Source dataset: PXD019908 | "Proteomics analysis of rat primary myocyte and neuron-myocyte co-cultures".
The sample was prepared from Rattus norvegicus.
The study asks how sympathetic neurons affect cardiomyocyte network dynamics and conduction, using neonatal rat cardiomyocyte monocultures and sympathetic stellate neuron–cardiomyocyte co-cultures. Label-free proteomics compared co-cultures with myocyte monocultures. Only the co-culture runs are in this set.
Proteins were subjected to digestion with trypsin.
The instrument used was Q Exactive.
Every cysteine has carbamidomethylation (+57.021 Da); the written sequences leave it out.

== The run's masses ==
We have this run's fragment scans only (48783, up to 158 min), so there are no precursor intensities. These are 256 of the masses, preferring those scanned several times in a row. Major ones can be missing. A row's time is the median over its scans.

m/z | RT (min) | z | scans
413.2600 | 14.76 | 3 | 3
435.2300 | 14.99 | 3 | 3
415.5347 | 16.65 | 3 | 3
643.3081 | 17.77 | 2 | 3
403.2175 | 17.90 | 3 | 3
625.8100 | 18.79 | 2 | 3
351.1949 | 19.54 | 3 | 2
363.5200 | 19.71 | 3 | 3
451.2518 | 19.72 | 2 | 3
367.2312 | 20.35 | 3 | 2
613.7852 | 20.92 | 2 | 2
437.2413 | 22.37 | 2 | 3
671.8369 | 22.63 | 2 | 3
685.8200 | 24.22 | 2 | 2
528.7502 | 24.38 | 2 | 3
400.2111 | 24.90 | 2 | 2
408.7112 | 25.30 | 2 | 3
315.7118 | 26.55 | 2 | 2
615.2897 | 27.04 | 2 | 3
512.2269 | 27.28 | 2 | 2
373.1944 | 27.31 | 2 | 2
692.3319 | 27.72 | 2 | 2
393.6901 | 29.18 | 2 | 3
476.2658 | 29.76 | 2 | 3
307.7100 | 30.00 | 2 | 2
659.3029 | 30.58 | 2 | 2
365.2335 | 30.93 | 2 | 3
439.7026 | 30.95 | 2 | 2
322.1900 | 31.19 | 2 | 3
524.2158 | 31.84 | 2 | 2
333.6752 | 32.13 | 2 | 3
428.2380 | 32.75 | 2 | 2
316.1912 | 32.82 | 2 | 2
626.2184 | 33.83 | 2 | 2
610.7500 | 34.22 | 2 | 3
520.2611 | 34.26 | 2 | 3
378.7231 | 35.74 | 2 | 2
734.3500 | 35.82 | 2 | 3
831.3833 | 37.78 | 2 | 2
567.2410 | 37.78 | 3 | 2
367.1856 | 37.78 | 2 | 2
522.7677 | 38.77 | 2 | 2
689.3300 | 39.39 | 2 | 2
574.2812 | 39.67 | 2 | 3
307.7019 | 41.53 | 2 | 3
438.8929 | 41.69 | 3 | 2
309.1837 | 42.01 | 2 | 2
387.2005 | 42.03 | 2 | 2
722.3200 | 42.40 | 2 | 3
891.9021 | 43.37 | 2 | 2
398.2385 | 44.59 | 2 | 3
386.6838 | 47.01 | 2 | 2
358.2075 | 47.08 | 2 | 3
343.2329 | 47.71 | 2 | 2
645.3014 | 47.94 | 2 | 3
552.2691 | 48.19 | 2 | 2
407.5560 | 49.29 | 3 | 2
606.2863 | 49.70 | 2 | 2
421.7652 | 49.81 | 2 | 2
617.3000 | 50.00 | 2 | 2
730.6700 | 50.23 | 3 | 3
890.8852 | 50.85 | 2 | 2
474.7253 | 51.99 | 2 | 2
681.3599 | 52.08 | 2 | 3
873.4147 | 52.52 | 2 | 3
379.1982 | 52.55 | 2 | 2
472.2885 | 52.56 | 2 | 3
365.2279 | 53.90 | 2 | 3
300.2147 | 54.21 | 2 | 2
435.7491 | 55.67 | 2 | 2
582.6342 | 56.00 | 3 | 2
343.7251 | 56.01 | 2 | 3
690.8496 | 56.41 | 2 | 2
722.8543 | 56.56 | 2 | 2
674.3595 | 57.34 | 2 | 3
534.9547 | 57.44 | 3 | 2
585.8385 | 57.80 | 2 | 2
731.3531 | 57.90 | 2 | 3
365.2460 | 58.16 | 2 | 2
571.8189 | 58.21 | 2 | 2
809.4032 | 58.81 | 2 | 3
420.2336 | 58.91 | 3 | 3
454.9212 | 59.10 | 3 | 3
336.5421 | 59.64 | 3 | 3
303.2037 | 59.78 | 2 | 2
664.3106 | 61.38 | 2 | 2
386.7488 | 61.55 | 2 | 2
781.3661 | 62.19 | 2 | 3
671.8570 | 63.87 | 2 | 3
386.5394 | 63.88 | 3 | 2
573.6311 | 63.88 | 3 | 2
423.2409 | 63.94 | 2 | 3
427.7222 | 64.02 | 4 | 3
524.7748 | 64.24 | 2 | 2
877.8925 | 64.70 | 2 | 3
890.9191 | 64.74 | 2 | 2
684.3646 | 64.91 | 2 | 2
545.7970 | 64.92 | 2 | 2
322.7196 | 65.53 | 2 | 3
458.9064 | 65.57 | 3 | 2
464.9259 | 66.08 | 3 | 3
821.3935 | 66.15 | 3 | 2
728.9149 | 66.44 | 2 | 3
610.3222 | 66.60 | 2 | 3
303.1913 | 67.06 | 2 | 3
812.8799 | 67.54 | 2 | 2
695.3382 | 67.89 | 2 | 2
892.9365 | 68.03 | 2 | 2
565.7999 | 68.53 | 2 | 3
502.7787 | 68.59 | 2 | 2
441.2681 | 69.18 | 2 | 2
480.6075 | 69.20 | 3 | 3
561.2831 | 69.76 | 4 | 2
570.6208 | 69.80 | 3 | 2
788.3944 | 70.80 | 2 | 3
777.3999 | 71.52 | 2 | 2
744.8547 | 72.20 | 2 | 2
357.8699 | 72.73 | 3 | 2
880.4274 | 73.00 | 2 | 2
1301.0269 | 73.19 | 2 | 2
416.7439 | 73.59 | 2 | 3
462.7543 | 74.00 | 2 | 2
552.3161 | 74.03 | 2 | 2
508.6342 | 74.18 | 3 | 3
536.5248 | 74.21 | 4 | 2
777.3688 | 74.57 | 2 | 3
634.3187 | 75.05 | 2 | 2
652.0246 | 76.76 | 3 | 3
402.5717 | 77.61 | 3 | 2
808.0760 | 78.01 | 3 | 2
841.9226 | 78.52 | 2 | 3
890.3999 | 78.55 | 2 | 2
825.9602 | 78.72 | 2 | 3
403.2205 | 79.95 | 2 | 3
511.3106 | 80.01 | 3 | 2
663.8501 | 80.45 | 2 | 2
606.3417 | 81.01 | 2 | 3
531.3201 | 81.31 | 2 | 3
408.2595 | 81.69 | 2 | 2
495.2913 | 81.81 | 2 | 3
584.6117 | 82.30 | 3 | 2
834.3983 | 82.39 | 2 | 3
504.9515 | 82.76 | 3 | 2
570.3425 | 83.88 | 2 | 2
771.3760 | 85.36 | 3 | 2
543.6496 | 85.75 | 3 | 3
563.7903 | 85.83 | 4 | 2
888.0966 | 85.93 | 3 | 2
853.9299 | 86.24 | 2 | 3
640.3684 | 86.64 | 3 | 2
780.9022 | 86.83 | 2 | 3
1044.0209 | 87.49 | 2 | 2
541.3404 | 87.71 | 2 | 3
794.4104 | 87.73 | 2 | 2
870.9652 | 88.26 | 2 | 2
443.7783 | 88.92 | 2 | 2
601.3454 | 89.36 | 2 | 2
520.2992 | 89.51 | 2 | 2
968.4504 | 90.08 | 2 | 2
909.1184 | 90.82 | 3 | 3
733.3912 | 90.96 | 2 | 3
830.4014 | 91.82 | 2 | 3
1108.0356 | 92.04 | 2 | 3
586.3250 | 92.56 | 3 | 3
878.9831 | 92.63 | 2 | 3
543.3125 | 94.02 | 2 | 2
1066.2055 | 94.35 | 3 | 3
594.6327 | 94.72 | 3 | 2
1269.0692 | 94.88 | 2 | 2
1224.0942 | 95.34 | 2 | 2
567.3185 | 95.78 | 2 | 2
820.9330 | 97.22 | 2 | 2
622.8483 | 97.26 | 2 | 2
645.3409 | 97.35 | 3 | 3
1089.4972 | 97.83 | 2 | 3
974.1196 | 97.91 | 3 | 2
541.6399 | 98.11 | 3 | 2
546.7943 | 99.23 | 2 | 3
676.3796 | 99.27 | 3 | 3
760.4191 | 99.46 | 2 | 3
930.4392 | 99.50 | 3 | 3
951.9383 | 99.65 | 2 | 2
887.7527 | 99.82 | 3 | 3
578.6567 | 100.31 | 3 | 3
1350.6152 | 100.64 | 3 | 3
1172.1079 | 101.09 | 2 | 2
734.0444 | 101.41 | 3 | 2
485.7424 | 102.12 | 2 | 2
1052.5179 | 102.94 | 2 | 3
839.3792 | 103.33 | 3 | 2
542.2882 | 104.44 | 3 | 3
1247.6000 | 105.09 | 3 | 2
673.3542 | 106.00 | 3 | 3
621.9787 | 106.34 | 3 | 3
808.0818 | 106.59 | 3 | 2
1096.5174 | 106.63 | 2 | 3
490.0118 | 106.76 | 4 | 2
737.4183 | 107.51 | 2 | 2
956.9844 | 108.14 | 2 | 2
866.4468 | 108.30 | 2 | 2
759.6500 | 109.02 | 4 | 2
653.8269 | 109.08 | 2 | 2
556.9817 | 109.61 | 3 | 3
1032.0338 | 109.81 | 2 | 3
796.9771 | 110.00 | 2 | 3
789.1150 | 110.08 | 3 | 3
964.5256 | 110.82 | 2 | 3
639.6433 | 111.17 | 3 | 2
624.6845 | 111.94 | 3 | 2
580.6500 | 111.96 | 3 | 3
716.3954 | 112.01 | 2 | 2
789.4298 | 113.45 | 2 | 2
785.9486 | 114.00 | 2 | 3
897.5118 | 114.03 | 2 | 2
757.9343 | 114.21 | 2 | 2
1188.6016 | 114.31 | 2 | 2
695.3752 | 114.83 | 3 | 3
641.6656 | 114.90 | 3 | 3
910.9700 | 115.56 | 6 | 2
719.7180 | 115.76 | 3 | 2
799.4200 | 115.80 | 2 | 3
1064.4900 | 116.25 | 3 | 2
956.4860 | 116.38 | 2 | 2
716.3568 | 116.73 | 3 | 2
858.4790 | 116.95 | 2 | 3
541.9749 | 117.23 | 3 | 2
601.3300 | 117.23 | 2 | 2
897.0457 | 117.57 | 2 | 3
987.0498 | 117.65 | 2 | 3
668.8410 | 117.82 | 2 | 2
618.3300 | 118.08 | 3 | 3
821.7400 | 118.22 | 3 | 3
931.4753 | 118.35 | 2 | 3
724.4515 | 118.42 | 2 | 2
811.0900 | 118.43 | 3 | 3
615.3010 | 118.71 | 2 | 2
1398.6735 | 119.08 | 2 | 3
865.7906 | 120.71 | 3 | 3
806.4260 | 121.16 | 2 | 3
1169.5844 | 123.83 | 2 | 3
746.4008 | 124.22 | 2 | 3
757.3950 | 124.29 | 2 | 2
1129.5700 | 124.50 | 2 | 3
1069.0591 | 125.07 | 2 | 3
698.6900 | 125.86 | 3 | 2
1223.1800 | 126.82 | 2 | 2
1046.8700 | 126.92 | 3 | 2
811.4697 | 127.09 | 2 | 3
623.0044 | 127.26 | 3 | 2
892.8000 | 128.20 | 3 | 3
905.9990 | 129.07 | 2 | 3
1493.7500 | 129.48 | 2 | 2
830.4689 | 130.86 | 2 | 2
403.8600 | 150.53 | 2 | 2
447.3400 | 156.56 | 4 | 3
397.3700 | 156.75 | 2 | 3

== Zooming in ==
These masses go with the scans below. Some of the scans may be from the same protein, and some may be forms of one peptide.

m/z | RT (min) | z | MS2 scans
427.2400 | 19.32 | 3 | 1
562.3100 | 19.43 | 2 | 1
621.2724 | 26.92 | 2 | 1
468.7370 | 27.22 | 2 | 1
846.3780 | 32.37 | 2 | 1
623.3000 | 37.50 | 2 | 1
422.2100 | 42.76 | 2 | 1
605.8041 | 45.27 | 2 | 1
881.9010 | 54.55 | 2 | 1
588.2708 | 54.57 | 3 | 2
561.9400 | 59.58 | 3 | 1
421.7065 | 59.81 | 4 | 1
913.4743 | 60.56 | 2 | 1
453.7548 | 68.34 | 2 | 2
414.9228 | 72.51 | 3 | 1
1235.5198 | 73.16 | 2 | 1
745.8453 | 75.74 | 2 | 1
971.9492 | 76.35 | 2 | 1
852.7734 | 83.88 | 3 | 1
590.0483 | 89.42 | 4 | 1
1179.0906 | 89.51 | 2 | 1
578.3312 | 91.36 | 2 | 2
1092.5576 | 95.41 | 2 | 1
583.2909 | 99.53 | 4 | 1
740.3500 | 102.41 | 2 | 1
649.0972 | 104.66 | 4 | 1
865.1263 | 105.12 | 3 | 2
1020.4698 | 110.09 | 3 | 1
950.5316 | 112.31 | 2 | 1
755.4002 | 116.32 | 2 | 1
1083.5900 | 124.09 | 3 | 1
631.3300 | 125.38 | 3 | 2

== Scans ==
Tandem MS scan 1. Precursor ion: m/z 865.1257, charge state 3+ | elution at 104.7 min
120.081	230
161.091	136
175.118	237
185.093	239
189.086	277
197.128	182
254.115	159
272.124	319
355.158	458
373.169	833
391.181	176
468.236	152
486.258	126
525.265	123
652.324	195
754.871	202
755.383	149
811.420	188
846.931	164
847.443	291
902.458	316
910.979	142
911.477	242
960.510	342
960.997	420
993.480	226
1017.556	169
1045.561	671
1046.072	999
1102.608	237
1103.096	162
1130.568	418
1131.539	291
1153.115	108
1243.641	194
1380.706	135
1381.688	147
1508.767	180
Identified fragments:
- imm F, 120.081
- a2, 161.091
- y1, 175.118
- b2, 189.086
- b3-H2O, 272.124
- b4-H2O, 373.169
- b4, 391.181
- b5-H2O, 486.258
- y5, 652.324
- y13²⁺, 754.871
- y14²⁺, 811.420
- y15²⁺, 846.931
- y16-NH3²⁺, 902.458
- y16²⁺, 910.979
- y16²⁺ iso1, 911.477
- y17²⁺, 960.510
- y8, 993.480
- y19²⁺, 1045.561
- y9, 1130.568
- y10, 1243.641
- y11, 1380.706
- y13, 1508.767
Peptide call: STTTIGLVQALGAHLHQNVFACVR (prob. 0.99)
Source protein: C-1-tetrahydrofolate synthase, cytoplasmic (Mthfd1, P27653)

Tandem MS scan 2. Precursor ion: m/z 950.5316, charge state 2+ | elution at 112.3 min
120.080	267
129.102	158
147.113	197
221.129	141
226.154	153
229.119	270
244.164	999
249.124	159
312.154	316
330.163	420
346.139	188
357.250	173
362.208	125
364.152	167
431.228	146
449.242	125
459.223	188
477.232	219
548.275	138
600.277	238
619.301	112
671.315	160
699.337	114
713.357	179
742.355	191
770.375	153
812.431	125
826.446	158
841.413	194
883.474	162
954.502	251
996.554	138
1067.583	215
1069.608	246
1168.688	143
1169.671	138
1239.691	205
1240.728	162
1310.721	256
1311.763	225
Identified fragments:
- imm F, 120.080
- y1-H2O, 129.102
- y1, 147.113
- internal-TF-CO, 221.129
- y2-H2O, 226.154
- b2, 229.119
- y2, 244.164
- internal-TF, 249.124
- b3-H2O, 312.154
- b3, 330.163
- internal-DTF-H2O, 346.139
- y3, 357.250
- internal-TFL, 362.208
- internal-DTF, 364.152
- b4-H2O, 459.223
- b4, 477.232
- y9, 1069.608
- y10, 1168.688
- y11, 1239.691
- y12, 1310.721
Peptide call: LDTFLAAVYEHAVILPK (prob. 0.99)
Source protein: Pantetheinase (Vnn1, F7FPD6)

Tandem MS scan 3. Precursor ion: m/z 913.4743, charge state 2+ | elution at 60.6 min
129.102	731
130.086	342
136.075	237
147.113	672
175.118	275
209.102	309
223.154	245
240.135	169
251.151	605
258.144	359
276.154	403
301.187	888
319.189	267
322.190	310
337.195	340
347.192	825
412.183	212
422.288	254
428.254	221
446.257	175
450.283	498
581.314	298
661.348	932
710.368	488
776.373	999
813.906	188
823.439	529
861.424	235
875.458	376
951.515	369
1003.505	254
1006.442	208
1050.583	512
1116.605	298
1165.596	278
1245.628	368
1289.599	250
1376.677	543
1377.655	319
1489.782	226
Identified fragments:
- y1-H2O, 129.102
- y1-NH3, 130.086
- y1, 147.113
- internal-AH, 209.102
- internal-HL-CO, 223.154
- internal-HL, 251.151
- y2-H2O, 258.144
- y2, 276.154
- b3-H2O, 319.189
- internal-AHL, 322.190
- b3, 337.195
- y3, 347.192
- a4, 422.288
- y4-H2O, 428.254
- y4, 446.257
- b4, 450.283
- b5, 581.314
- y7, 661.348
- b6, 710.368
- y8, 776.373
- y15²⁺, 813.906
- b7, 823.439
- y9, 875.458
- b8, 951.515
- y10, 1003.505
- b9, 1050.583
- y11, 1116.605
- b10, 1165.596
- y12, 1245.628
- y13, 1376.677
- y14, 1489.782
Peptide call: KAHLMEIQVN[Deamidated]GGTVAEK (prob. 0.99)
Source protein: Large ribosomal subunit protein uL3 (Rpl3, P21531)

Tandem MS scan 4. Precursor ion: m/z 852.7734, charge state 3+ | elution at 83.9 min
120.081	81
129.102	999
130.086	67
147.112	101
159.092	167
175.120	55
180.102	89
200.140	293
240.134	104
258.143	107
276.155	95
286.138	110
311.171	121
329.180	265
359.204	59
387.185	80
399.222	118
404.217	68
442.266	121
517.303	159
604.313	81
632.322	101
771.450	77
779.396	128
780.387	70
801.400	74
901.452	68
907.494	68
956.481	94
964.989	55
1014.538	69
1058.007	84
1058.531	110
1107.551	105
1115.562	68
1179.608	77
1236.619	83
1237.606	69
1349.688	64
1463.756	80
Identified fragments:
- imm F, 120.081
- y1-H2O, 129.102
- y1-NH3, 130.086
- y1, 147.112
- imm W, 159.092
- b2, 200.140
- y2-H2O, 258.143
- y2, 276.155
- b3-H2O, 311.171
- b3, 329.180
- y3-NH3, 387.185
- y3, 404.217
- b4, 442.266
- y4, 517.303
- b10²⁺, 604.313
- y5, 632.322
- y6, 779.396
- y7, 907.494
- y16-NH3²⁺, 956.481
- y16²⁺, 964.989
- y9, 1107.551
- y10, 1236.619
- y11, 1349.688
- y12, 1463.756
Peptide call: AKELWQSIHNLEAEKFDLQEK (prob. 0.99)
Source protein: Troponin T, cardiac muscle (Tnnt2, P50753)

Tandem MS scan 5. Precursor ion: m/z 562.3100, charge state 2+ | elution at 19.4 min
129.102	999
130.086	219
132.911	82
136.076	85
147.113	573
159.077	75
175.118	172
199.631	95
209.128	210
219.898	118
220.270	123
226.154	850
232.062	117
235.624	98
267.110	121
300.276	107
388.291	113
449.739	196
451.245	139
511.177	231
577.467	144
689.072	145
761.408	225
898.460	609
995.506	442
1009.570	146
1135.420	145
Identified fragments:
- y1-H2O, 129.102
- y1-NH3, 130.086
- y1, 147.113
- b2-NH3, 209.128
- b2, 226.154
- internal-HE, 267.110
- y3, 388.291
- y7²⁺, 449.739
- internal-HEED, 511.177
- y6, 761.408
- y7, 898.460
- y8, 995.506
Peptide call: KPHEEDKLK (prob. 0.98)
Source protein: Intersectin-1 (Itsn1, Q9WVE9)

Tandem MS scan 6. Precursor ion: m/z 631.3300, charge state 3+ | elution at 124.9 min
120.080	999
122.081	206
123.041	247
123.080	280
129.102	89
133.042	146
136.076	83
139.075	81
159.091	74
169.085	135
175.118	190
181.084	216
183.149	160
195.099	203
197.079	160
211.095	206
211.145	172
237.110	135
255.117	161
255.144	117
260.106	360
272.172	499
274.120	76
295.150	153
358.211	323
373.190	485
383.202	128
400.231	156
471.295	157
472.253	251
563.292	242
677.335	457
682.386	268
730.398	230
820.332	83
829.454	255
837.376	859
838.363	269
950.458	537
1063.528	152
Identified fragments:
- imm F, 120.080
- imm C(cam), 133.042
- imm Y, 136.076
- y1, 175.118
- internal-PL-CO, 183.149
- internal-PL, 211.145
- y2-NH3, 255.144
- b2, 260.106
- y2, 272.172
- internal-CL, 274.120
- internal-PLF, 358.211
- b3, 373.190
- y3-NH3, 383.202
- y3, 400.231
- internal-PLFL, 471.295
- b4, 472.253
- y4, 563.292
- y5, 677.335
- b6, 682.386
- y6-NH3, 820.332
- b7, 829.454
- y6, 837.376
- y7, 950.458
- y8, 1063.528
Peptide call: VCLVPLFLLCNYQPR (prob. 0.90)
Source protein: Equilibrative nucleoside transporter 3 (Slc29a3, Q80WK7)

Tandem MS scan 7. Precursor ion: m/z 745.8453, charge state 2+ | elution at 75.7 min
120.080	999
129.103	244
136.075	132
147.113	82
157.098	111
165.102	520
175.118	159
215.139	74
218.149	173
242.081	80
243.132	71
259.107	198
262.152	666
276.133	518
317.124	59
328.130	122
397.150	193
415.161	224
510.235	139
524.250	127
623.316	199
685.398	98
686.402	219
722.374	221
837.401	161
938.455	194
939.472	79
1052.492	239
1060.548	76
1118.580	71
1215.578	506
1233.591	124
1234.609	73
Identified fragments:
- imm F, 120.080
- imm Y, 136.075
- y1, 175.118
- b2-NH3, 259.107
- y2, 262.152
- b2, 276.133
- y4, 524.250
- y5, 623.316
- y6, 722.374
- y7, 837.401
- y8, 938.455
- y9, 1052.492
- y10, 1215.578
Peptide call: FQYNTDVVFDSR (prob. 0.99)
Source protein: Pantetheinase (Vnn1, F7FPD6)

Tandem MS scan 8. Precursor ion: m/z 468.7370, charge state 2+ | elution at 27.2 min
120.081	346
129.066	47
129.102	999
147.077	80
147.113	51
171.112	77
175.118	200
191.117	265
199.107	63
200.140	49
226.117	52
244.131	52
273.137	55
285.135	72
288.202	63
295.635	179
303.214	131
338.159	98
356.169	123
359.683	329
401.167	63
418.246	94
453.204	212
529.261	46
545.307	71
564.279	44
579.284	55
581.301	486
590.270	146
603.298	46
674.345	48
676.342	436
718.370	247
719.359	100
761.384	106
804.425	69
Identified fragments:
- imm F, 120.081
- y1-H2O, 129.102
- y1, 147.113
- a2, 191.117
- y2, 303.214
- b3-H2O, 338.159
- b3, 356.169
- y5²⁺, 359.683
- y3, 418.246
- y4-NH3, 564.279
- y4, 581.301
- y5, 718.370
Peptide call: AFHYDRK (prob. 0.99)
Source protein: Pantetheinase (Vnn1, F7FPD6)

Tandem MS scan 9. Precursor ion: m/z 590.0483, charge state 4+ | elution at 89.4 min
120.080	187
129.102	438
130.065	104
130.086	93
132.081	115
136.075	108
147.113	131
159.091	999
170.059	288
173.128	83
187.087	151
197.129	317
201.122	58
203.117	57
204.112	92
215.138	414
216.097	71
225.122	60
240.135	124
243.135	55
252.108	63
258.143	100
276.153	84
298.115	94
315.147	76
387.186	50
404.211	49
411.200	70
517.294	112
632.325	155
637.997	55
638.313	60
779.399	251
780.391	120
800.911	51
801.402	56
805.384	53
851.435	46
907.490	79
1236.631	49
Against scan 4, this peptide measures about 199.13 Da lighter. Shared peaks include that scan's y1, y2, y3, y4, y5, y6, y7 and y10. Moved by the same mass: that scan's b4 to 243.135 (b2 here).
Identified fragments:
- imm F, 120.080
- y1-H2O, 129.102
- y1-NH3, 130.086
- y1, 147.113
- imm W, 159.091
- internal-SI-CO, 173.128
- internal-SI, 201.122
- a2, 215.138
- internal-QS, 216.097
- b2-H2O, 225.122
- b2, 243.135
- internal-HN, 252.108
- y2-H2O, 258.143
- y2, 276.153
- internal-WQ, 315.147
- y3-NH3, 387.186
- y3, 404.211
- b3-H2O, 411.200
- y4, 517.294
- y5, 632.325
- y6, 779.399
- y13²⁺, 800.911
- y7, 907.490
- y10, 1236.631
Peptide call: ELWQSIHNLEAEKFDLQEK (prob. 0.99)
Source protein: Troponin T, cardiac muscle (Tnnt2, P50753)

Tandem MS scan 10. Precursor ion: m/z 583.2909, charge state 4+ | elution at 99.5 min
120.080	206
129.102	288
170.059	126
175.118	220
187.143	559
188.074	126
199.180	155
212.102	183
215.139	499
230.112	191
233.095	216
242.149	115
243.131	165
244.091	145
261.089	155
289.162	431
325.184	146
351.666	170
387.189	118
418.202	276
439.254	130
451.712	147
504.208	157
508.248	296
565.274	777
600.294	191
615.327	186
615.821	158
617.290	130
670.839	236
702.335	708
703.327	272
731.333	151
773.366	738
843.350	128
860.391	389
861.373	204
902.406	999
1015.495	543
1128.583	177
Identified fragments:
- imm F, 120.080
- y1, 175.118
- internal-TL-CO, 187.143
- internal-QT-H2O, 212.102
- internal-TL, 215.139
- internal-QT, 230.112
- a2, 233.095
- internal-LQ, 242.149
- internal-EL, 243.131
- internal-NE, 244.091
- b2, 261.089
- y2, 289.162
- y5²⁺, 351.666
- y6²⁺, 387.189
- y3, 418.202
- y7²⁺, 451.712
- b4, 504.208
- y8²⁺, 508.248
- y4, 565.274
- y10²⁺, 615.327
- b5, 617.290
- y11-NH3²⁺, 670.839
- y5, 702.335
- b6, 731.333
- y6, 773.366
- b7-NH3, 843.350
- b7, 860.391
- y7, 902.406
- y8, 1015.495
- y9, 1128.583
Peptide call: MEKDLNELQTLIEAHFENR (prob. 0.99)
Source protein: Troponin T, cardiac muscle (Tnnt2, P50753)

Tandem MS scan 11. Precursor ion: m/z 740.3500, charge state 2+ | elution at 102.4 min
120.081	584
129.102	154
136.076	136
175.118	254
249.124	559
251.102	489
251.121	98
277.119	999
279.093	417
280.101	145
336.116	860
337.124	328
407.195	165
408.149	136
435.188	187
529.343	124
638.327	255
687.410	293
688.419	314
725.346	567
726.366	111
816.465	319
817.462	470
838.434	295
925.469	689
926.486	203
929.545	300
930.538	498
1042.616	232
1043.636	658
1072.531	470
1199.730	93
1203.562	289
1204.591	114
Identified fragments:
- imm F, 120.081
- y1, 175.118
- a2, 249.124
- b2, 277.119
- b3, 408.149
- y6, 638.327
- y7, 725.346
- y8, 838.434
- y9, 925.469
- y10, 1072.531
- y11, 1203.562
Peptide call: FEMFSLSGTFGTR (prob. 0.99)
Source protein: Pantetheinase (Vnn1, F7FPD6)
Looks chimeric with: DYGVLLESAGIALR, 2+, precursor 738.90. Ions: b2 279.093, b3 336.116, y5 529.343, y7 687.410, y10 1042.616

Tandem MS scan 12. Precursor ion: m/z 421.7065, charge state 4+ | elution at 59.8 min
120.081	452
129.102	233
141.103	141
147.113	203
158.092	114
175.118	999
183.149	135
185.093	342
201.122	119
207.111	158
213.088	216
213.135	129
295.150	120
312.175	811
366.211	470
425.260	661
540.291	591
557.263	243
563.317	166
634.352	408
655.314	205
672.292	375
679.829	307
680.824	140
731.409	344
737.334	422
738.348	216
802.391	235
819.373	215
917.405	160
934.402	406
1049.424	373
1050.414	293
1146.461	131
Identified fragments:
- imm F, 120.081
- y1-NH3, 158.092
- y1, 175.118
- a2, 183.149
- internal-PD-CO, 185.093
- internal-PD, 213.088
- y3²⁺, 213.135
- y2-NH3, 295.150
- y2, 312.175
- y3, 425.260
- y4, 540.291
- y5, 655.314
- y11²⁺, 679.829
- y12²⁺, 737.334
- y6, 802.391
- y7, 917.405
Peptide call: IPDGERVDFDDIHR (prob. 0.99)
Source protein: Troponin T, cardiac muscle (Tnnt2, P50753)

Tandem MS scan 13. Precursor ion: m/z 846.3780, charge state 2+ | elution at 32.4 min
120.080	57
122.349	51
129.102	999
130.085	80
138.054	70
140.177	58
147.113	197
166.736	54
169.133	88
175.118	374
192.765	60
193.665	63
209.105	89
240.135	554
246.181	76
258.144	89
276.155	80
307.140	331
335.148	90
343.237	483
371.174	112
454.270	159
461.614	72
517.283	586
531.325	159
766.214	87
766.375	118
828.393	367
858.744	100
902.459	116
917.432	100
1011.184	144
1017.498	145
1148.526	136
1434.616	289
Identified fragments:
- y1-H2O, 129.102
- y1-NH3, 130.085
- y1, 147.113
- b2-H2O, 240.135
- y2, 246.181
- b2, 258.144
- y3, 343.237
- y4-NH3, 454.270
- y8, 902.459
- y10, 1148.526
- y13, 1434.616
Peptide call: EKGNDMDSTQDQPVK (prob. 0.99)
Source protein: Glycylpeptide N-tetradecanoyltransferase 1 (Nmt1, Q8K1Q0)

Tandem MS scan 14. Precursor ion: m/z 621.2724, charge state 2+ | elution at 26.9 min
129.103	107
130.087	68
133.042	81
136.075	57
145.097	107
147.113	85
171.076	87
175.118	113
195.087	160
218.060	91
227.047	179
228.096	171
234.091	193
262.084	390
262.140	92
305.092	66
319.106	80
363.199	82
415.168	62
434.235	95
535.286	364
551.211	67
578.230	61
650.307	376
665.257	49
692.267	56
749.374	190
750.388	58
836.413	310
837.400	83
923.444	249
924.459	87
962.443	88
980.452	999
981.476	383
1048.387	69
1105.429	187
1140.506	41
Identified fragments:
- imm C(cam), 133.042
- y1, 175.118
- internal-CG, 218.060
- a2, 234.091
- b2, 262.084
- internal-CGS, 305.092
- b3, 319.106
- y3, 363.199
- y4, 434.235
- y5, 535.286
- y6, 650.307
- y7, 749.374
- y8, 836.413
- y9, 923.444
- y10-H2O, 962.443
- y10, 980.452
- y11, 1140.506
Peptide call: TCGSSVDTASTR (prob. 0.99)
Source protein: Pantetheinase (Vnn1, F7FPD6)
Looks chimeric with: HGGYYNCEDK, 2+, precursor 621.74. Ions: y1 147.113, b2 195.087, y2 262.140, b4 415.168, y4 551.211, y5 665.257, y9 1105.429

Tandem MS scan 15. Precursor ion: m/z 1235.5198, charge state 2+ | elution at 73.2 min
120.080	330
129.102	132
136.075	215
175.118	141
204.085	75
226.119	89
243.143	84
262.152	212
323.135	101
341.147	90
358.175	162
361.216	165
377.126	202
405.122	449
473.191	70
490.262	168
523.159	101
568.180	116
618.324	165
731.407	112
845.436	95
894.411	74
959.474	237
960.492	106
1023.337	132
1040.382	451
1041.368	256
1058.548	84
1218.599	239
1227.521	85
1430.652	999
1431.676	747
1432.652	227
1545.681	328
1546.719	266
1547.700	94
Identified fragments:
- imm F, 120.080
- imm Y, 136.075
- y1, 175.118
- internal-NK, 243.143
- y2, 262.152
- y3, 361.216
- a3, 377.126
- b3, 405.122
- y4, 490.262
- b4, 568.180
- y5, 618.324
- y6, 731.407
- y7, 845.436
- y15²⁺, 894.411
- y8, 959.474
- b8-NH3, 1023.337
- b8, 1040.382
- y9, 1058.548
- y10, 1218.599
- y12, 1430.652
- y13, 1545.681
Peptide call: CN[Ammonia-loss]FYDNKDPDCVNNLQEVSR (prob. 0.75)
Source protein: Carboxypeptidase (Ctsa, A6JXC2), if the peptide is right

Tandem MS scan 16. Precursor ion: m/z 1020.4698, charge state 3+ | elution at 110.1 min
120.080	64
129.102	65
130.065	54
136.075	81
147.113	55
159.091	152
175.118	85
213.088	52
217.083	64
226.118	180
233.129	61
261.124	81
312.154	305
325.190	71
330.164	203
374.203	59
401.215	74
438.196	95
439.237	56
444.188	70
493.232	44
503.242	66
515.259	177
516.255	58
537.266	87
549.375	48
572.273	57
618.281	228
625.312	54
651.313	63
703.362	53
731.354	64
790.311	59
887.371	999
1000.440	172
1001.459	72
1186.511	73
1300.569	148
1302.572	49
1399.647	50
Identified fragments:
- imm Y, 136.075
- imm W, 159.091
- y1, 175.118
- internal-PD, 213.088
- b2, 217.083
- internal-PQ, 226.118
- internal-YP-CO, 233.129
- internal-YP, 261.124
- b3-H2O, 312.154
- b3, 330.164
- y3, 401.215
- internal-PDPQ, 438.196
- y7²⁺, 444.188
- b4, 493.232
- y4, 515.259
- internal-PDPQV, 537.266
- b5-H2O, 572.273
- internal-PYLED, 618.281
- internal-PQVNW, 625.312
- internal-PDPQVN, 651.313
- y6, 790.311
- y7, 887.371
- y8, 1000.440
- y9, 1186.511
- y10, 1300.569
- y11, 1399.647
Peptide call: DTIYPYLEDIPDPQVNWIPCDNPER (prob. 0.99)
Source protein: Pantetheinase (Vnn1, F7FPD6)

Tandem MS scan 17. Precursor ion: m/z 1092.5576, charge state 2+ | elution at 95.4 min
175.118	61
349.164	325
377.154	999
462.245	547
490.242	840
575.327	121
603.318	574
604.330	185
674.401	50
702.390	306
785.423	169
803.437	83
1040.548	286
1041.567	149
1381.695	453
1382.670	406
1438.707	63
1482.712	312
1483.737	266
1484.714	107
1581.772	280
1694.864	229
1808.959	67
Identified fragments:
- y1, 175.118
- b4, 377.154
- a5, 462.245
- b5, 490.242
- a6, 575.327
- b6, 603.318
- b7, 702.390
- b8-H2O, 785.423
- b8, 803.437
- y9, 1040.548
- y13, 1482.712
- y14, 1581.772
- y15, 1694.864
Peptide call: [Gln->pyro-Glu]-QGAHIIVTPEDGIYGVQFTR (prob. 0.90)
Source protein: Pantetheinase (Vnn1, F7FPD6)

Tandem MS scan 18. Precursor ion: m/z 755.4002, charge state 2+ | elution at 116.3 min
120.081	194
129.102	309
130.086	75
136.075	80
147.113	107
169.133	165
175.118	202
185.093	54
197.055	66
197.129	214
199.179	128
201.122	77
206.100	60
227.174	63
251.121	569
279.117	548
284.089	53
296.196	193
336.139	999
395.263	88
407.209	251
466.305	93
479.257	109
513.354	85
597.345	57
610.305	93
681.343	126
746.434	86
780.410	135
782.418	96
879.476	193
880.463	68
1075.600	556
Identified fragments:
- imm F, 120.081
- y1-H2O, 129.102
- y1-NH3, 130.086
- y1, 147.113
- internal-VP-CO, 169.133
- internal-VP, 197.129
- a2, 251.121
- b2, 279.117
- internal-VPV, 296.196
- b3, 336.139
- internal-VPVV, 395.263
- internal-PVVVA, 466.305
- y4, 479.257
- internal-PVVVAM, 597.345
- y5, 610.305
- y6, 681.343
- y7, 780.410
- y8, 879.476
- y10, 1075.600
Peptide call: MFGVPVVVAMNAFK (prob. 0.99)
Source protein: C-1-tetrahydrofolate synthase, cytoplasmic (Mthfd1, P27653)

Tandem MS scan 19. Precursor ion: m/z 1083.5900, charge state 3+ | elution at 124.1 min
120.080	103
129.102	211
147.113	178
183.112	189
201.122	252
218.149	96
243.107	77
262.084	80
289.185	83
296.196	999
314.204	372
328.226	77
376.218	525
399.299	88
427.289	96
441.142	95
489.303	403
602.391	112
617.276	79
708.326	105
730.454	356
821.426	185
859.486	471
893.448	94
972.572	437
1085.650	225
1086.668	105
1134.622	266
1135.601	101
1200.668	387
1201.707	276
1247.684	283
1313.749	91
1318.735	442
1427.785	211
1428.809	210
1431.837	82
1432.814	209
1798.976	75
Identified fragments:
- y1-H2O, 129.102
- y1, 147.113
- b2-H2O, 183.112
- b2, 201.122
- y2, 218.149
- internal-NQ, 243.107
- internal-M[Oxidation]N, 262.084
- y3, 289.185
- b3-H2O, 296.196
- b3, 314.204
- y4, 376.218
- b4, 427.289
- y5, 489.303
- y6, 602.391
- y8, 730.454
- y9, 859.486
- y10, 972.572
- y11, 1085.650
- b11, 1134.622
- y12, 1200.668
- b12, 1247.684
- y13, 1313.749
- b13, 1318.735
- y14, 1427.785
- b14, 1431.837
Peptide call: VTLLPVSHSEALALM[Oxidation]NQNLDLLEGAILSAAK selected as M+1 (prob. 0.85) or VTLLPVSHSEALALM[Oxidation]NQN[Deamidated]LDLLEGAILSAAK (prob. 0.05) or VTLLPVSHSEALALM[Oxidation]N[Deamidated]QNLDLLEGAILSAAK (prob. 0.05)
Deamidation and a 13C precursor both add about 1 Da.
Source protein: Pantetheinase (Vnn1, F7FPD6)

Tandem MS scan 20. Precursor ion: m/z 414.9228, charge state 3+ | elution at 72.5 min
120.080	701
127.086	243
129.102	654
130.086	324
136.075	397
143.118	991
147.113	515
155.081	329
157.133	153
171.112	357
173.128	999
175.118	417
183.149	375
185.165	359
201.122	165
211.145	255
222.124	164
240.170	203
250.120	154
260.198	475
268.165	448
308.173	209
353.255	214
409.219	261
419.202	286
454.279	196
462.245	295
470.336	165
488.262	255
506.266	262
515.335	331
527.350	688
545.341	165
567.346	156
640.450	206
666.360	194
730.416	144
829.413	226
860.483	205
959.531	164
Identified fragments:
- y1-H2O, 129.102
- y1-NH3, 130.086
- a2, 143.118
- y1, 147.113
- b2, 171.112
- y2, 260.198
- internal-PLG, 268.165
- b3, 308.173
- b4, 409.219
- y4, 470.336
- b5-H2O, 488.262
- b5, 506.266
- y5, 527.350
- y6, 640.450
Peptide call: AVHTPPLGPILK (prob. 0.99)
Source protein: Equilibrative nucleoside transporter 3 (Slc29a3, Q80WK7)

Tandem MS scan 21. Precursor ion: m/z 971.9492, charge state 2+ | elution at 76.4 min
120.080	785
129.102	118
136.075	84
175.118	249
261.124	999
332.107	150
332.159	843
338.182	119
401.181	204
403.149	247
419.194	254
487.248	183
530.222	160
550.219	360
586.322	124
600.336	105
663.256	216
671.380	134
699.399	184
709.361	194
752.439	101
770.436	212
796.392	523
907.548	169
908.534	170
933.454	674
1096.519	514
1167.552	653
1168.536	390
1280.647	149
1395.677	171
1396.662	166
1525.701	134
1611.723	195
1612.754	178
Identified fragments:
- imm F, 120.080
- imm Y, 136.075
- y1, 175.118
- b2, 261.124
- internal-SED, 332.107
- b3, 332.159
- y2, 338.182
- b4-H2O, 401.181
- b4, 419.194
- b5-H2O, 530.222
- b6, 663.256
- y6, 709.361
- y7, 796.392
- y8, 933.454
- y9, 1096.519
- y10, 1167.552
- y11, 1280.647
- y12, 1395.677
- y14, 1611.723
Peptide call: [Acetyl]-AFASEDIAYHSSNAVYR (prob. 0.99)
Source protein: Equilibrative nucleoside transporter 3 (Slc29a3, Q80WK7)

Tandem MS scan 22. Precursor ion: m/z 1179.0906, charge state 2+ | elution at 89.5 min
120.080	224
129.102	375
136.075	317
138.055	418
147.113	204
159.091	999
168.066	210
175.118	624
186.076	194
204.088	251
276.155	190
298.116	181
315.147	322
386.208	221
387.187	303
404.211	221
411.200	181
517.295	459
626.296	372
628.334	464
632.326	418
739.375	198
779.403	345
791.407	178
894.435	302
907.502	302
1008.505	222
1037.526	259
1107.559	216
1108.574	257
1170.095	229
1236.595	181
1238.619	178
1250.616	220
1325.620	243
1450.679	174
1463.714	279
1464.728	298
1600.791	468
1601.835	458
The same neutral mass as scan 9, at another charge and at about the same time. Recurring here: that scan's y1, y2, y3, y4, y5, y6 and y7.
Identified fragments:
- imm F, 120.080
- y1-H2O, 129.102
- y1, 147.113
- imm W, 159.091
- y2, 276.155
- internal-WQ, 315.147
- y3-H2O, 386.208
- y3-NH3, 387.187
- y3, 404.211
- b3-H2O, 411.200
- y4, 517.295
- b5-H2O, 626.296
- y5, 632.326
- b6-H2O, 739.375
- y6, 779.403
- b7, 894.435
- y7, 907.502
- b8, 1008.505
- y9, 1107.559
- precursor-H2O²⁺, 1170.095
- y10, 1236.595
- b10, 1250.616
- b12, 1450.679
- y12, 1463.714
- y12 iso1, 1464.728
- y13, 1600.791
Peptide call: ELWQSIHNLEAEKFDLQEK (prob. 0.99)
Source protein: Troponin T, cardiac muscle (Tnnt2, P50753)

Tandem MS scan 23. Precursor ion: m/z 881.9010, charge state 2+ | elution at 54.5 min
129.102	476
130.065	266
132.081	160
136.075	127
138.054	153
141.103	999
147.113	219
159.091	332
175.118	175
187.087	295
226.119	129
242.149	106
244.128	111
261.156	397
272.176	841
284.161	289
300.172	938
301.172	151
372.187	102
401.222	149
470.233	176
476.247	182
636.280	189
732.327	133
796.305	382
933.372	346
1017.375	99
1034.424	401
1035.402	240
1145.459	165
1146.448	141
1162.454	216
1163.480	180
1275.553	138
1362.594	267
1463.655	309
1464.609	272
Identified fragments:
- y1-H2O, 129.102
- y1, 147.113
- imm W, 159.091
- internal-LQ, 242.149
- y2-NH3, 244.128
- y2, 261.156
- a2, 272.176
- b2, 300.172
- y3-NH3, 372.187
- b3, 401.222
- b4-H2O, 470.233
- y4, 476.247
- y5, 636.280
- y12²⁺, 732.327
- y6, 796.305
- y7, 933.372
- y8-NH3, 1017.375
- y8, 1034.424
- y9-NH3, 1145.459
- y9, 1162.454
- y10, 1275.553
- y11, 1362.594
- y12, 1463.655
Peptide call: LWTSLQTHCCSQNK (prob. 0.99)
Source protein: Carboxypeptidase (Ctsa, A6JXC2)

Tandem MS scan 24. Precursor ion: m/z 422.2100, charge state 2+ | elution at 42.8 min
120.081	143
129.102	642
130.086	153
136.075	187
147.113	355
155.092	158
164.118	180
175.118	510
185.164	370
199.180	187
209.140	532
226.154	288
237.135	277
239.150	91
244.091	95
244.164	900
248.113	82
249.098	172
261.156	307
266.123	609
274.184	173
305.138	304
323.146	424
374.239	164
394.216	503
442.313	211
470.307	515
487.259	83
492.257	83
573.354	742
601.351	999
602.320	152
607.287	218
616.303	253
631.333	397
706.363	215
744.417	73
Identified fragments:
- y1, 175.118
- a2, 209.140
- b2, 237.135
- y2, 274.184
- y5, 607.287
- y6, 706.363
Peptide call: HVMDSVR (prob. 0.95)
Source protein: Tetratricopeptide repeat protein 5 (Ttc5, Q5BK48)

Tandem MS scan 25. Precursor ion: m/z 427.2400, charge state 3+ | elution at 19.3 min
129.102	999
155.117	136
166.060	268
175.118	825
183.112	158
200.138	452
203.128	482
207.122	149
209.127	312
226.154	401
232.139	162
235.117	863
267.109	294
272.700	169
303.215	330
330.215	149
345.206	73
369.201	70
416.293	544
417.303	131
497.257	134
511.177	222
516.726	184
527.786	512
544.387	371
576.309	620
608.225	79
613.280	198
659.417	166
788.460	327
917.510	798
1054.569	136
Compared with scan 5, the neutral mass is about 156.09 Da heavier. The peaks in common include that scan's b2. Moved by the same mass, divided by the ion's charge: scan 5's y3 to 544.387 (y4 here), y6 to 917.510 (y7 here), y7 to 1054.569 (y8 here), y7²⁺ to 527.786 (y8²⁺ here).
Identified fragments:
- y1, 175.118
- y3-NH3²⁺, 200.138
- internal-PH-CO, 207.122
- b2-NH3, 209.127
- b2, 226.154
- internal-PH, 235.117
- internal-HE, 267.109
- y4²⁺, 272.700
- y2, 303.215
- y5²⁺, 330.215
- b3-H2O, 345.206
- y3, 416.293
- internal-HEED, 511.177
- y8²⁺, 527.786
- y4, 544.387
- y9²⁺, 576.309
- internal-PHEED, 608.225
- y5, 659.417
- y6, 788.460
- y7, 917.510
- y8, 1054.569
Peptide call: KPHEEDKLKR (prob. 0.99)
Source protein: Intersectin-1 (Itsn1, Q9WVE9)

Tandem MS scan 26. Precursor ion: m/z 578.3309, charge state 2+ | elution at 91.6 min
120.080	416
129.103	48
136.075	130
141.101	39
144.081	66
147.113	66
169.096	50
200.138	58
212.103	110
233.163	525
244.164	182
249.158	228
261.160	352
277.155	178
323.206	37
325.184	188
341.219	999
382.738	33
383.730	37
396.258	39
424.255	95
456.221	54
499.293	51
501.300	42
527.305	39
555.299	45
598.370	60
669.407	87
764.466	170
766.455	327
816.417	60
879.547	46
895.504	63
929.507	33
Identified fragments:
- imm F, 120.080
- y1-H2O, 129.103
- y1, 147.113
- internal-PN, 212.103
- a2, 233.163
- y2, 244.164
- b2, 261.160
- y3-H2O, 323.206
- y3, 341.219
- y7²⁺, 382.738
- internal-PNLV, 424.255
- y7, 764.466
- y8, 895.504
Peptide call: LFMPNLVPPK (prob. 0.99)
Source protein: Troponin T, cardiac muscle (Tnnt2, P50753)
Looks chimeric with: YLLPAVLNPR, 2+, precursor 578.35. Ions: b2 277.155, y5 598.370, y6 669.407, y7 766.455, y8 879.547

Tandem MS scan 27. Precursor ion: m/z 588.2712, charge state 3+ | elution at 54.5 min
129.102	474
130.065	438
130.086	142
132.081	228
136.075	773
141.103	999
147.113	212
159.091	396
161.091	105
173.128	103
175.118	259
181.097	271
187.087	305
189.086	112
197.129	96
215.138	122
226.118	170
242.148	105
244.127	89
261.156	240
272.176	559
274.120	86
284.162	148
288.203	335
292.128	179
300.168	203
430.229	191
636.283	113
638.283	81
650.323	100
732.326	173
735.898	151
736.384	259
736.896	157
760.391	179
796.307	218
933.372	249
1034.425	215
Same neutral mass as scan 23, at another charge and at about the same time. Recurring here: scan 23's b2, y1, y2, y5, y6, y7, y8 and y12²⁺.
Identified fragments:
- y1-H2O, 129.102
- y1-NH3, 130.086
- y1, 147.113
- imm W, 159.091
- y2-NH3, 244.127
- y2, 261.156
- a2, 272.176
- b2, 300.168
- internal-TSLQ, 430.229
- y5, 636.283
- y10²⁺, 638.283
- y12²⁺, 732.326
- y6, 796.307
- y7, 933.372
- y8, 1034.425
Peptide call: LWTSLQTHCCSQNK (prob. 0.99)
Source protein: Carboxypeptidase (Ctsa, A6JXC2)

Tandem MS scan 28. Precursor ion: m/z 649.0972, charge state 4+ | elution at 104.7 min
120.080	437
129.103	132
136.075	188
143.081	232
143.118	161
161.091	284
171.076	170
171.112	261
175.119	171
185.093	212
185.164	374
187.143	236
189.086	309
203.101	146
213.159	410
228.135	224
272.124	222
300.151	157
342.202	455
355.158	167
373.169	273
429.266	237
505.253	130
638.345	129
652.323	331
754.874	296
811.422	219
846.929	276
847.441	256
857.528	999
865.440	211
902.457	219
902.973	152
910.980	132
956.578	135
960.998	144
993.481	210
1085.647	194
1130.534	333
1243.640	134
The same neutral mass as scan 1, at another charge and at about the same time. The peaks in common include that scan's y1, y5, y8, y10, y13²⁺, y14²⁺, y15²⁺ and y16²⁺.
Identified fragments:
- imm F, 120.080
- internal-IG-CO, 143.118
- a2, 161.091
- b2-H2O, 171.076
- internal-IG, 171.112
- y1, 175.119
- internal-TT-H2O, 185.093
- internal-LV-CO, 185.164
- b2, 189.086
- internal-TT, 203.101
- internal-LV, 213.159
- internal-VQ, 228.135
- b3-H2O, 272.124
- b4-H2O, 373.169
- y4, 505.253
- y5, 652.323
- y13²⁺, 754.874
- y14²⁺, 811.422
- y15²⁺, 846.929
- y7, 865.440
- y16-NH3²⁺, 902.457
- y16²⁺, 910.980
- y8, 993.481
- y9, 1130.534
- y10, 1243.640
Peptide call: STTTIGLVQALGAHLHQNVFACVR (prob. 0.99)
Source protein: C-1-tetrahydrofolate synthase, cytoplasmic (Mthfd1, P27653)

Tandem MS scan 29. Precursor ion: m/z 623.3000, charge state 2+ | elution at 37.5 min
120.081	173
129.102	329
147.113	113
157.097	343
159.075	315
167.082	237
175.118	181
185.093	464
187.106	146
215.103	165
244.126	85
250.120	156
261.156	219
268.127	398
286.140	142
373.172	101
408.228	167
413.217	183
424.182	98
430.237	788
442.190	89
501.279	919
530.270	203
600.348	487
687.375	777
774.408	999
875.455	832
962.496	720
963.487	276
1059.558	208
Identified fragments:
- internal-PS-CO, 157.097
- a2, 159.075
- internal-PS-H2O, 167.082
- y1, 175.118
- internal-PS, 185.093
- internal-SV, 187.106
- internal-PST-H2O, 268.127
- internal-PST, 286.140
- internal-PSTS, 373.172
- y4-NH3, 413.217
- y4, 430.237
- y5, 501.279
- y11²⁺, 530.270
- y6, 600.348
- y7, 687.375
- y8, 774.408
- y9, 875.455
- y10, 962.496
- y11, 1059.558
Peptide call: DAPSTSSVAPASR (prob. 0.99)
Source protein: Equilibrative nucleoside transporter 3 (Slc29a3, Q80WK7)

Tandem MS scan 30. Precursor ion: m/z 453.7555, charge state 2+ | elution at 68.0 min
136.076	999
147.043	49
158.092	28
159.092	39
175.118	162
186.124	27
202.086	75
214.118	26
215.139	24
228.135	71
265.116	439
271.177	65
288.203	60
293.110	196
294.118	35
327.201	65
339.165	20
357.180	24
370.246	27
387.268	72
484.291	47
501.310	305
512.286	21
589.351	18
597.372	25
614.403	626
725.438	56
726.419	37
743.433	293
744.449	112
Identified fragments:
- imm Y, 136.076
- y1-NH3, 158.092
- y1, 175.118
- internal-NV, 214.118
- internal-IN, 228.135
- a2, 265.116
- y2-NH3, 271.177
- y2, 288.203
- b2, 293.110
- internal-INV, 327.201
- y3-NH3, 370.246
- y3, 387.268
- y4, 501.310
- y5-NH3, 597.372
- y6, 743.433
Peptide call: YEINVLR (prob. 0.99)
Source protein: Troponin T, cardiac muscle (Tnnt2, P50753)

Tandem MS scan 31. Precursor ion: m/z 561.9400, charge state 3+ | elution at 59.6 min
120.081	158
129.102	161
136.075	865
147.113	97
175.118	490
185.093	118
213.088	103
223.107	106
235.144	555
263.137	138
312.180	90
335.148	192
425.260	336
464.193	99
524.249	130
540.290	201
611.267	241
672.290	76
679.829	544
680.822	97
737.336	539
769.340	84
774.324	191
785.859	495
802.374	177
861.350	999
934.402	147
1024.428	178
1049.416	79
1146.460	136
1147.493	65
Same neutral mass as scan 12, at another charge and at about the same time. The peaks in common include that scan's y1, y2, y3, y4, y6, y11²⁺ and y12²⁺.
Identified fragments:
- imm F, 120.081
- y1, 175.118
- y2, 312.180
- y3, 425.260
- y4, 540.290
- y11²⁺, 679.829
- y12²⁺, 737.336
- y13²⁺, 785.859
- y6, 802.374
Peptide call: IPDGERVDFDDIHR (prob. 0.99)
Source protein: Troponin T, cardiac muscle (Tnnt2, P50753)

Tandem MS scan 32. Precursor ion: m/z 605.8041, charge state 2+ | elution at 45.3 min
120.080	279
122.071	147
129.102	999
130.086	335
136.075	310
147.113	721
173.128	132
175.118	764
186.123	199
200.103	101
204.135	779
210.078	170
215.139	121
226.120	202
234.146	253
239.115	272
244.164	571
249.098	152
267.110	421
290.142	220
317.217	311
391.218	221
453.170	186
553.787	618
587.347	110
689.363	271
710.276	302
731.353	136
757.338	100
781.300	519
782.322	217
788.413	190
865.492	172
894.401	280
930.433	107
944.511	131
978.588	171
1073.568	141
Identified fragments:
- y1-H2O, 129.102
- y1-NH3, 130.086
- y1, 147.113
- y2-H2O, 186.123
- y2, 204.135
- a2, 239.115
- b2-H2O, 249.098
- b2, 267.110
- y3, 317.217
- b4, 453.170
- b6, 710.276
- b7, 781.300
- b8, 894.401
- y9, 944.511
- y10, 1073.568
Peptide call: HEADQEALLGK (prob. 0.99)
Source protein: Equilibrative nucleoside transporter 3 (Slc29a3, Q80WK7)

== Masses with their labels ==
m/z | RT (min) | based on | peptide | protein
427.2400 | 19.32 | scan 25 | KPHEEDKLKR | Itsn1
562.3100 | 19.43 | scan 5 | KPHEEDKLK | Itsn1
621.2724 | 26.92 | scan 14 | TCGSSVDTASTR | Vnn1
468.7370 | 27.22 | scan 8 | AFHYDRK | Vnn1
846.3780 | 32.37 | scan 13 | EKGNDMDSTQDQPVK | Nmt1
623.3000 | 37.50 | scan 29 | DAPSTSSVAPASR | Slc29a3
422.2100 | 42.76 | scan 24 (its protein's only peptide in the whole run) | HVMDSVR | Ttc5 (rests on one peptide)
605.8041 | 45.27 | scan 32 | HEADQEALLGK | Slc29a3
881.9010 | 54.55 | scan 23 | LWTSLQTHCCSQNK | Ctsa
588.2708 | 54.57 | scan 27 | LWTSLQTHCCSQNK | Ctsa
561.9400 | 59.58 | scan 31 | IPDGERVDFDDIHR | Tnnt2
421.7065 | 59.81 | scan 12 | IPDGERVDFDDIHR | Tnnt2
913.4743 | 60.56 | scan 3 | KAHLMEIQVN[Deamidated]GGTVAEK | Rpl3
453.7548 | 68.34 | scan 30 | YEINVLR | Tnnt2
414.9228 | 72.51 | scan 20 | AVHTPPLGPILK | Slc29a3
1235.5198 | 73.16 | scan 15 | CN[Ammonia-loss]FYDNKDPDCVNNLQEVSR (uncertain) | Ctsa, if the peptide is right
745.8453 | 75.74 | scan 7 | FQYNTDVVFDSR | Vnn1
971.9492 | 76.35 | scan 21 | [Acetyl]-AFASEDIAYHSSNAVYR | Slc29a3
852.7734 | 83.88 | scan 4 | AKELWQSIHNLEAEKFDLQEK | Tnnt2
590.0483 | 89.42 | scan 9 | ELWQSIHNLEAEKFDLQEK | Tnnt2
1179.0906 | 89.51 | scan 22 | ELWQSIHNLEAEKFDLQEK | Tnnt2
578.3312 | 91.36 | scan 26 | LFMPNLVPPK | Tnnt2
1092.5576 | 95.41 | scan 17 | [Gln->pyro-Glu]-QGAHIIVTPEDGIYGVQFTR | Vnn1
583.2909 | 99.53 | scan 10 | MEKDLNELQTLIEAHFENR | Tnnt2
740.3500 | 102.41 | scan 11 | FEMFSLSGTFGTR | Vnn1
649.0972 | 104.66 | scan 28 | STTTIGLVQALGAHLHQNVFACVR | Mthfd1
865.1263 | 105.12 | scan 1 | STTTIGLVQALGAHLHQNVFACVR | Mthfd1
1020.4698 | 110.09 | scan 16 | DTIYPYLEDIPDPQVNWIPCDNPER | Vnn1
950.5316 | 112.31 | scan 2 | LDTFLAAVYEHAVILPK | Vnn1
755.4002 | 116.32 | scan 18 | MFGVPVVVAMNAFK | Mthfd1
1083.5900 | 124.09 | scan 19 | VTLLPVSHSEALALM[Oxidation]NQNLDLLEGAILSAAK selected as M+1 | Vnn1
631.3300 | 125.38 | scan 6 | VCLVPLFLLCNYQPR | Slc29a3

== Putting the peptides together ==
- Scans 1, 18 and 28: 2 peptides of C-1-tetrahydrofolate synthase, cytoplasmic (Mthfd1, P27653). These scans cover residues 387-410 and 747-760 of its 935 residues.
- Scans 2, 7, 8, 11, 14, 16, 17 and 19: 8 peptides of Pantetheinase (Vnn1, F7FPD6). These scans cover residues 24-116, 160-171, 289-295 and 411-435 of its 512 residues.
- Scans 4, 9, 10, 12, 22, 26, 30 and 31: 6 peptides of Troponin T, cardiac muscle (Tnnt2, P50753). These scans cover residues 81-104, 107-125, 244-264 and 270-276 of its 299 residues.
- Scans 5 and 25: 2 peptides of Intersectin-1 (Itsn1, Q9WVE9). These scans cover residues 673-682 of its 1713 residues.
- Scans 6, 20, 21, 29 and 32: 5 peptides of Equilibrative nucleoside transporter 3 (Slc29a3, Q80WK7). These scans cover residues 2-18, 24-34, 279-303 and 387-401 of its 475 residues.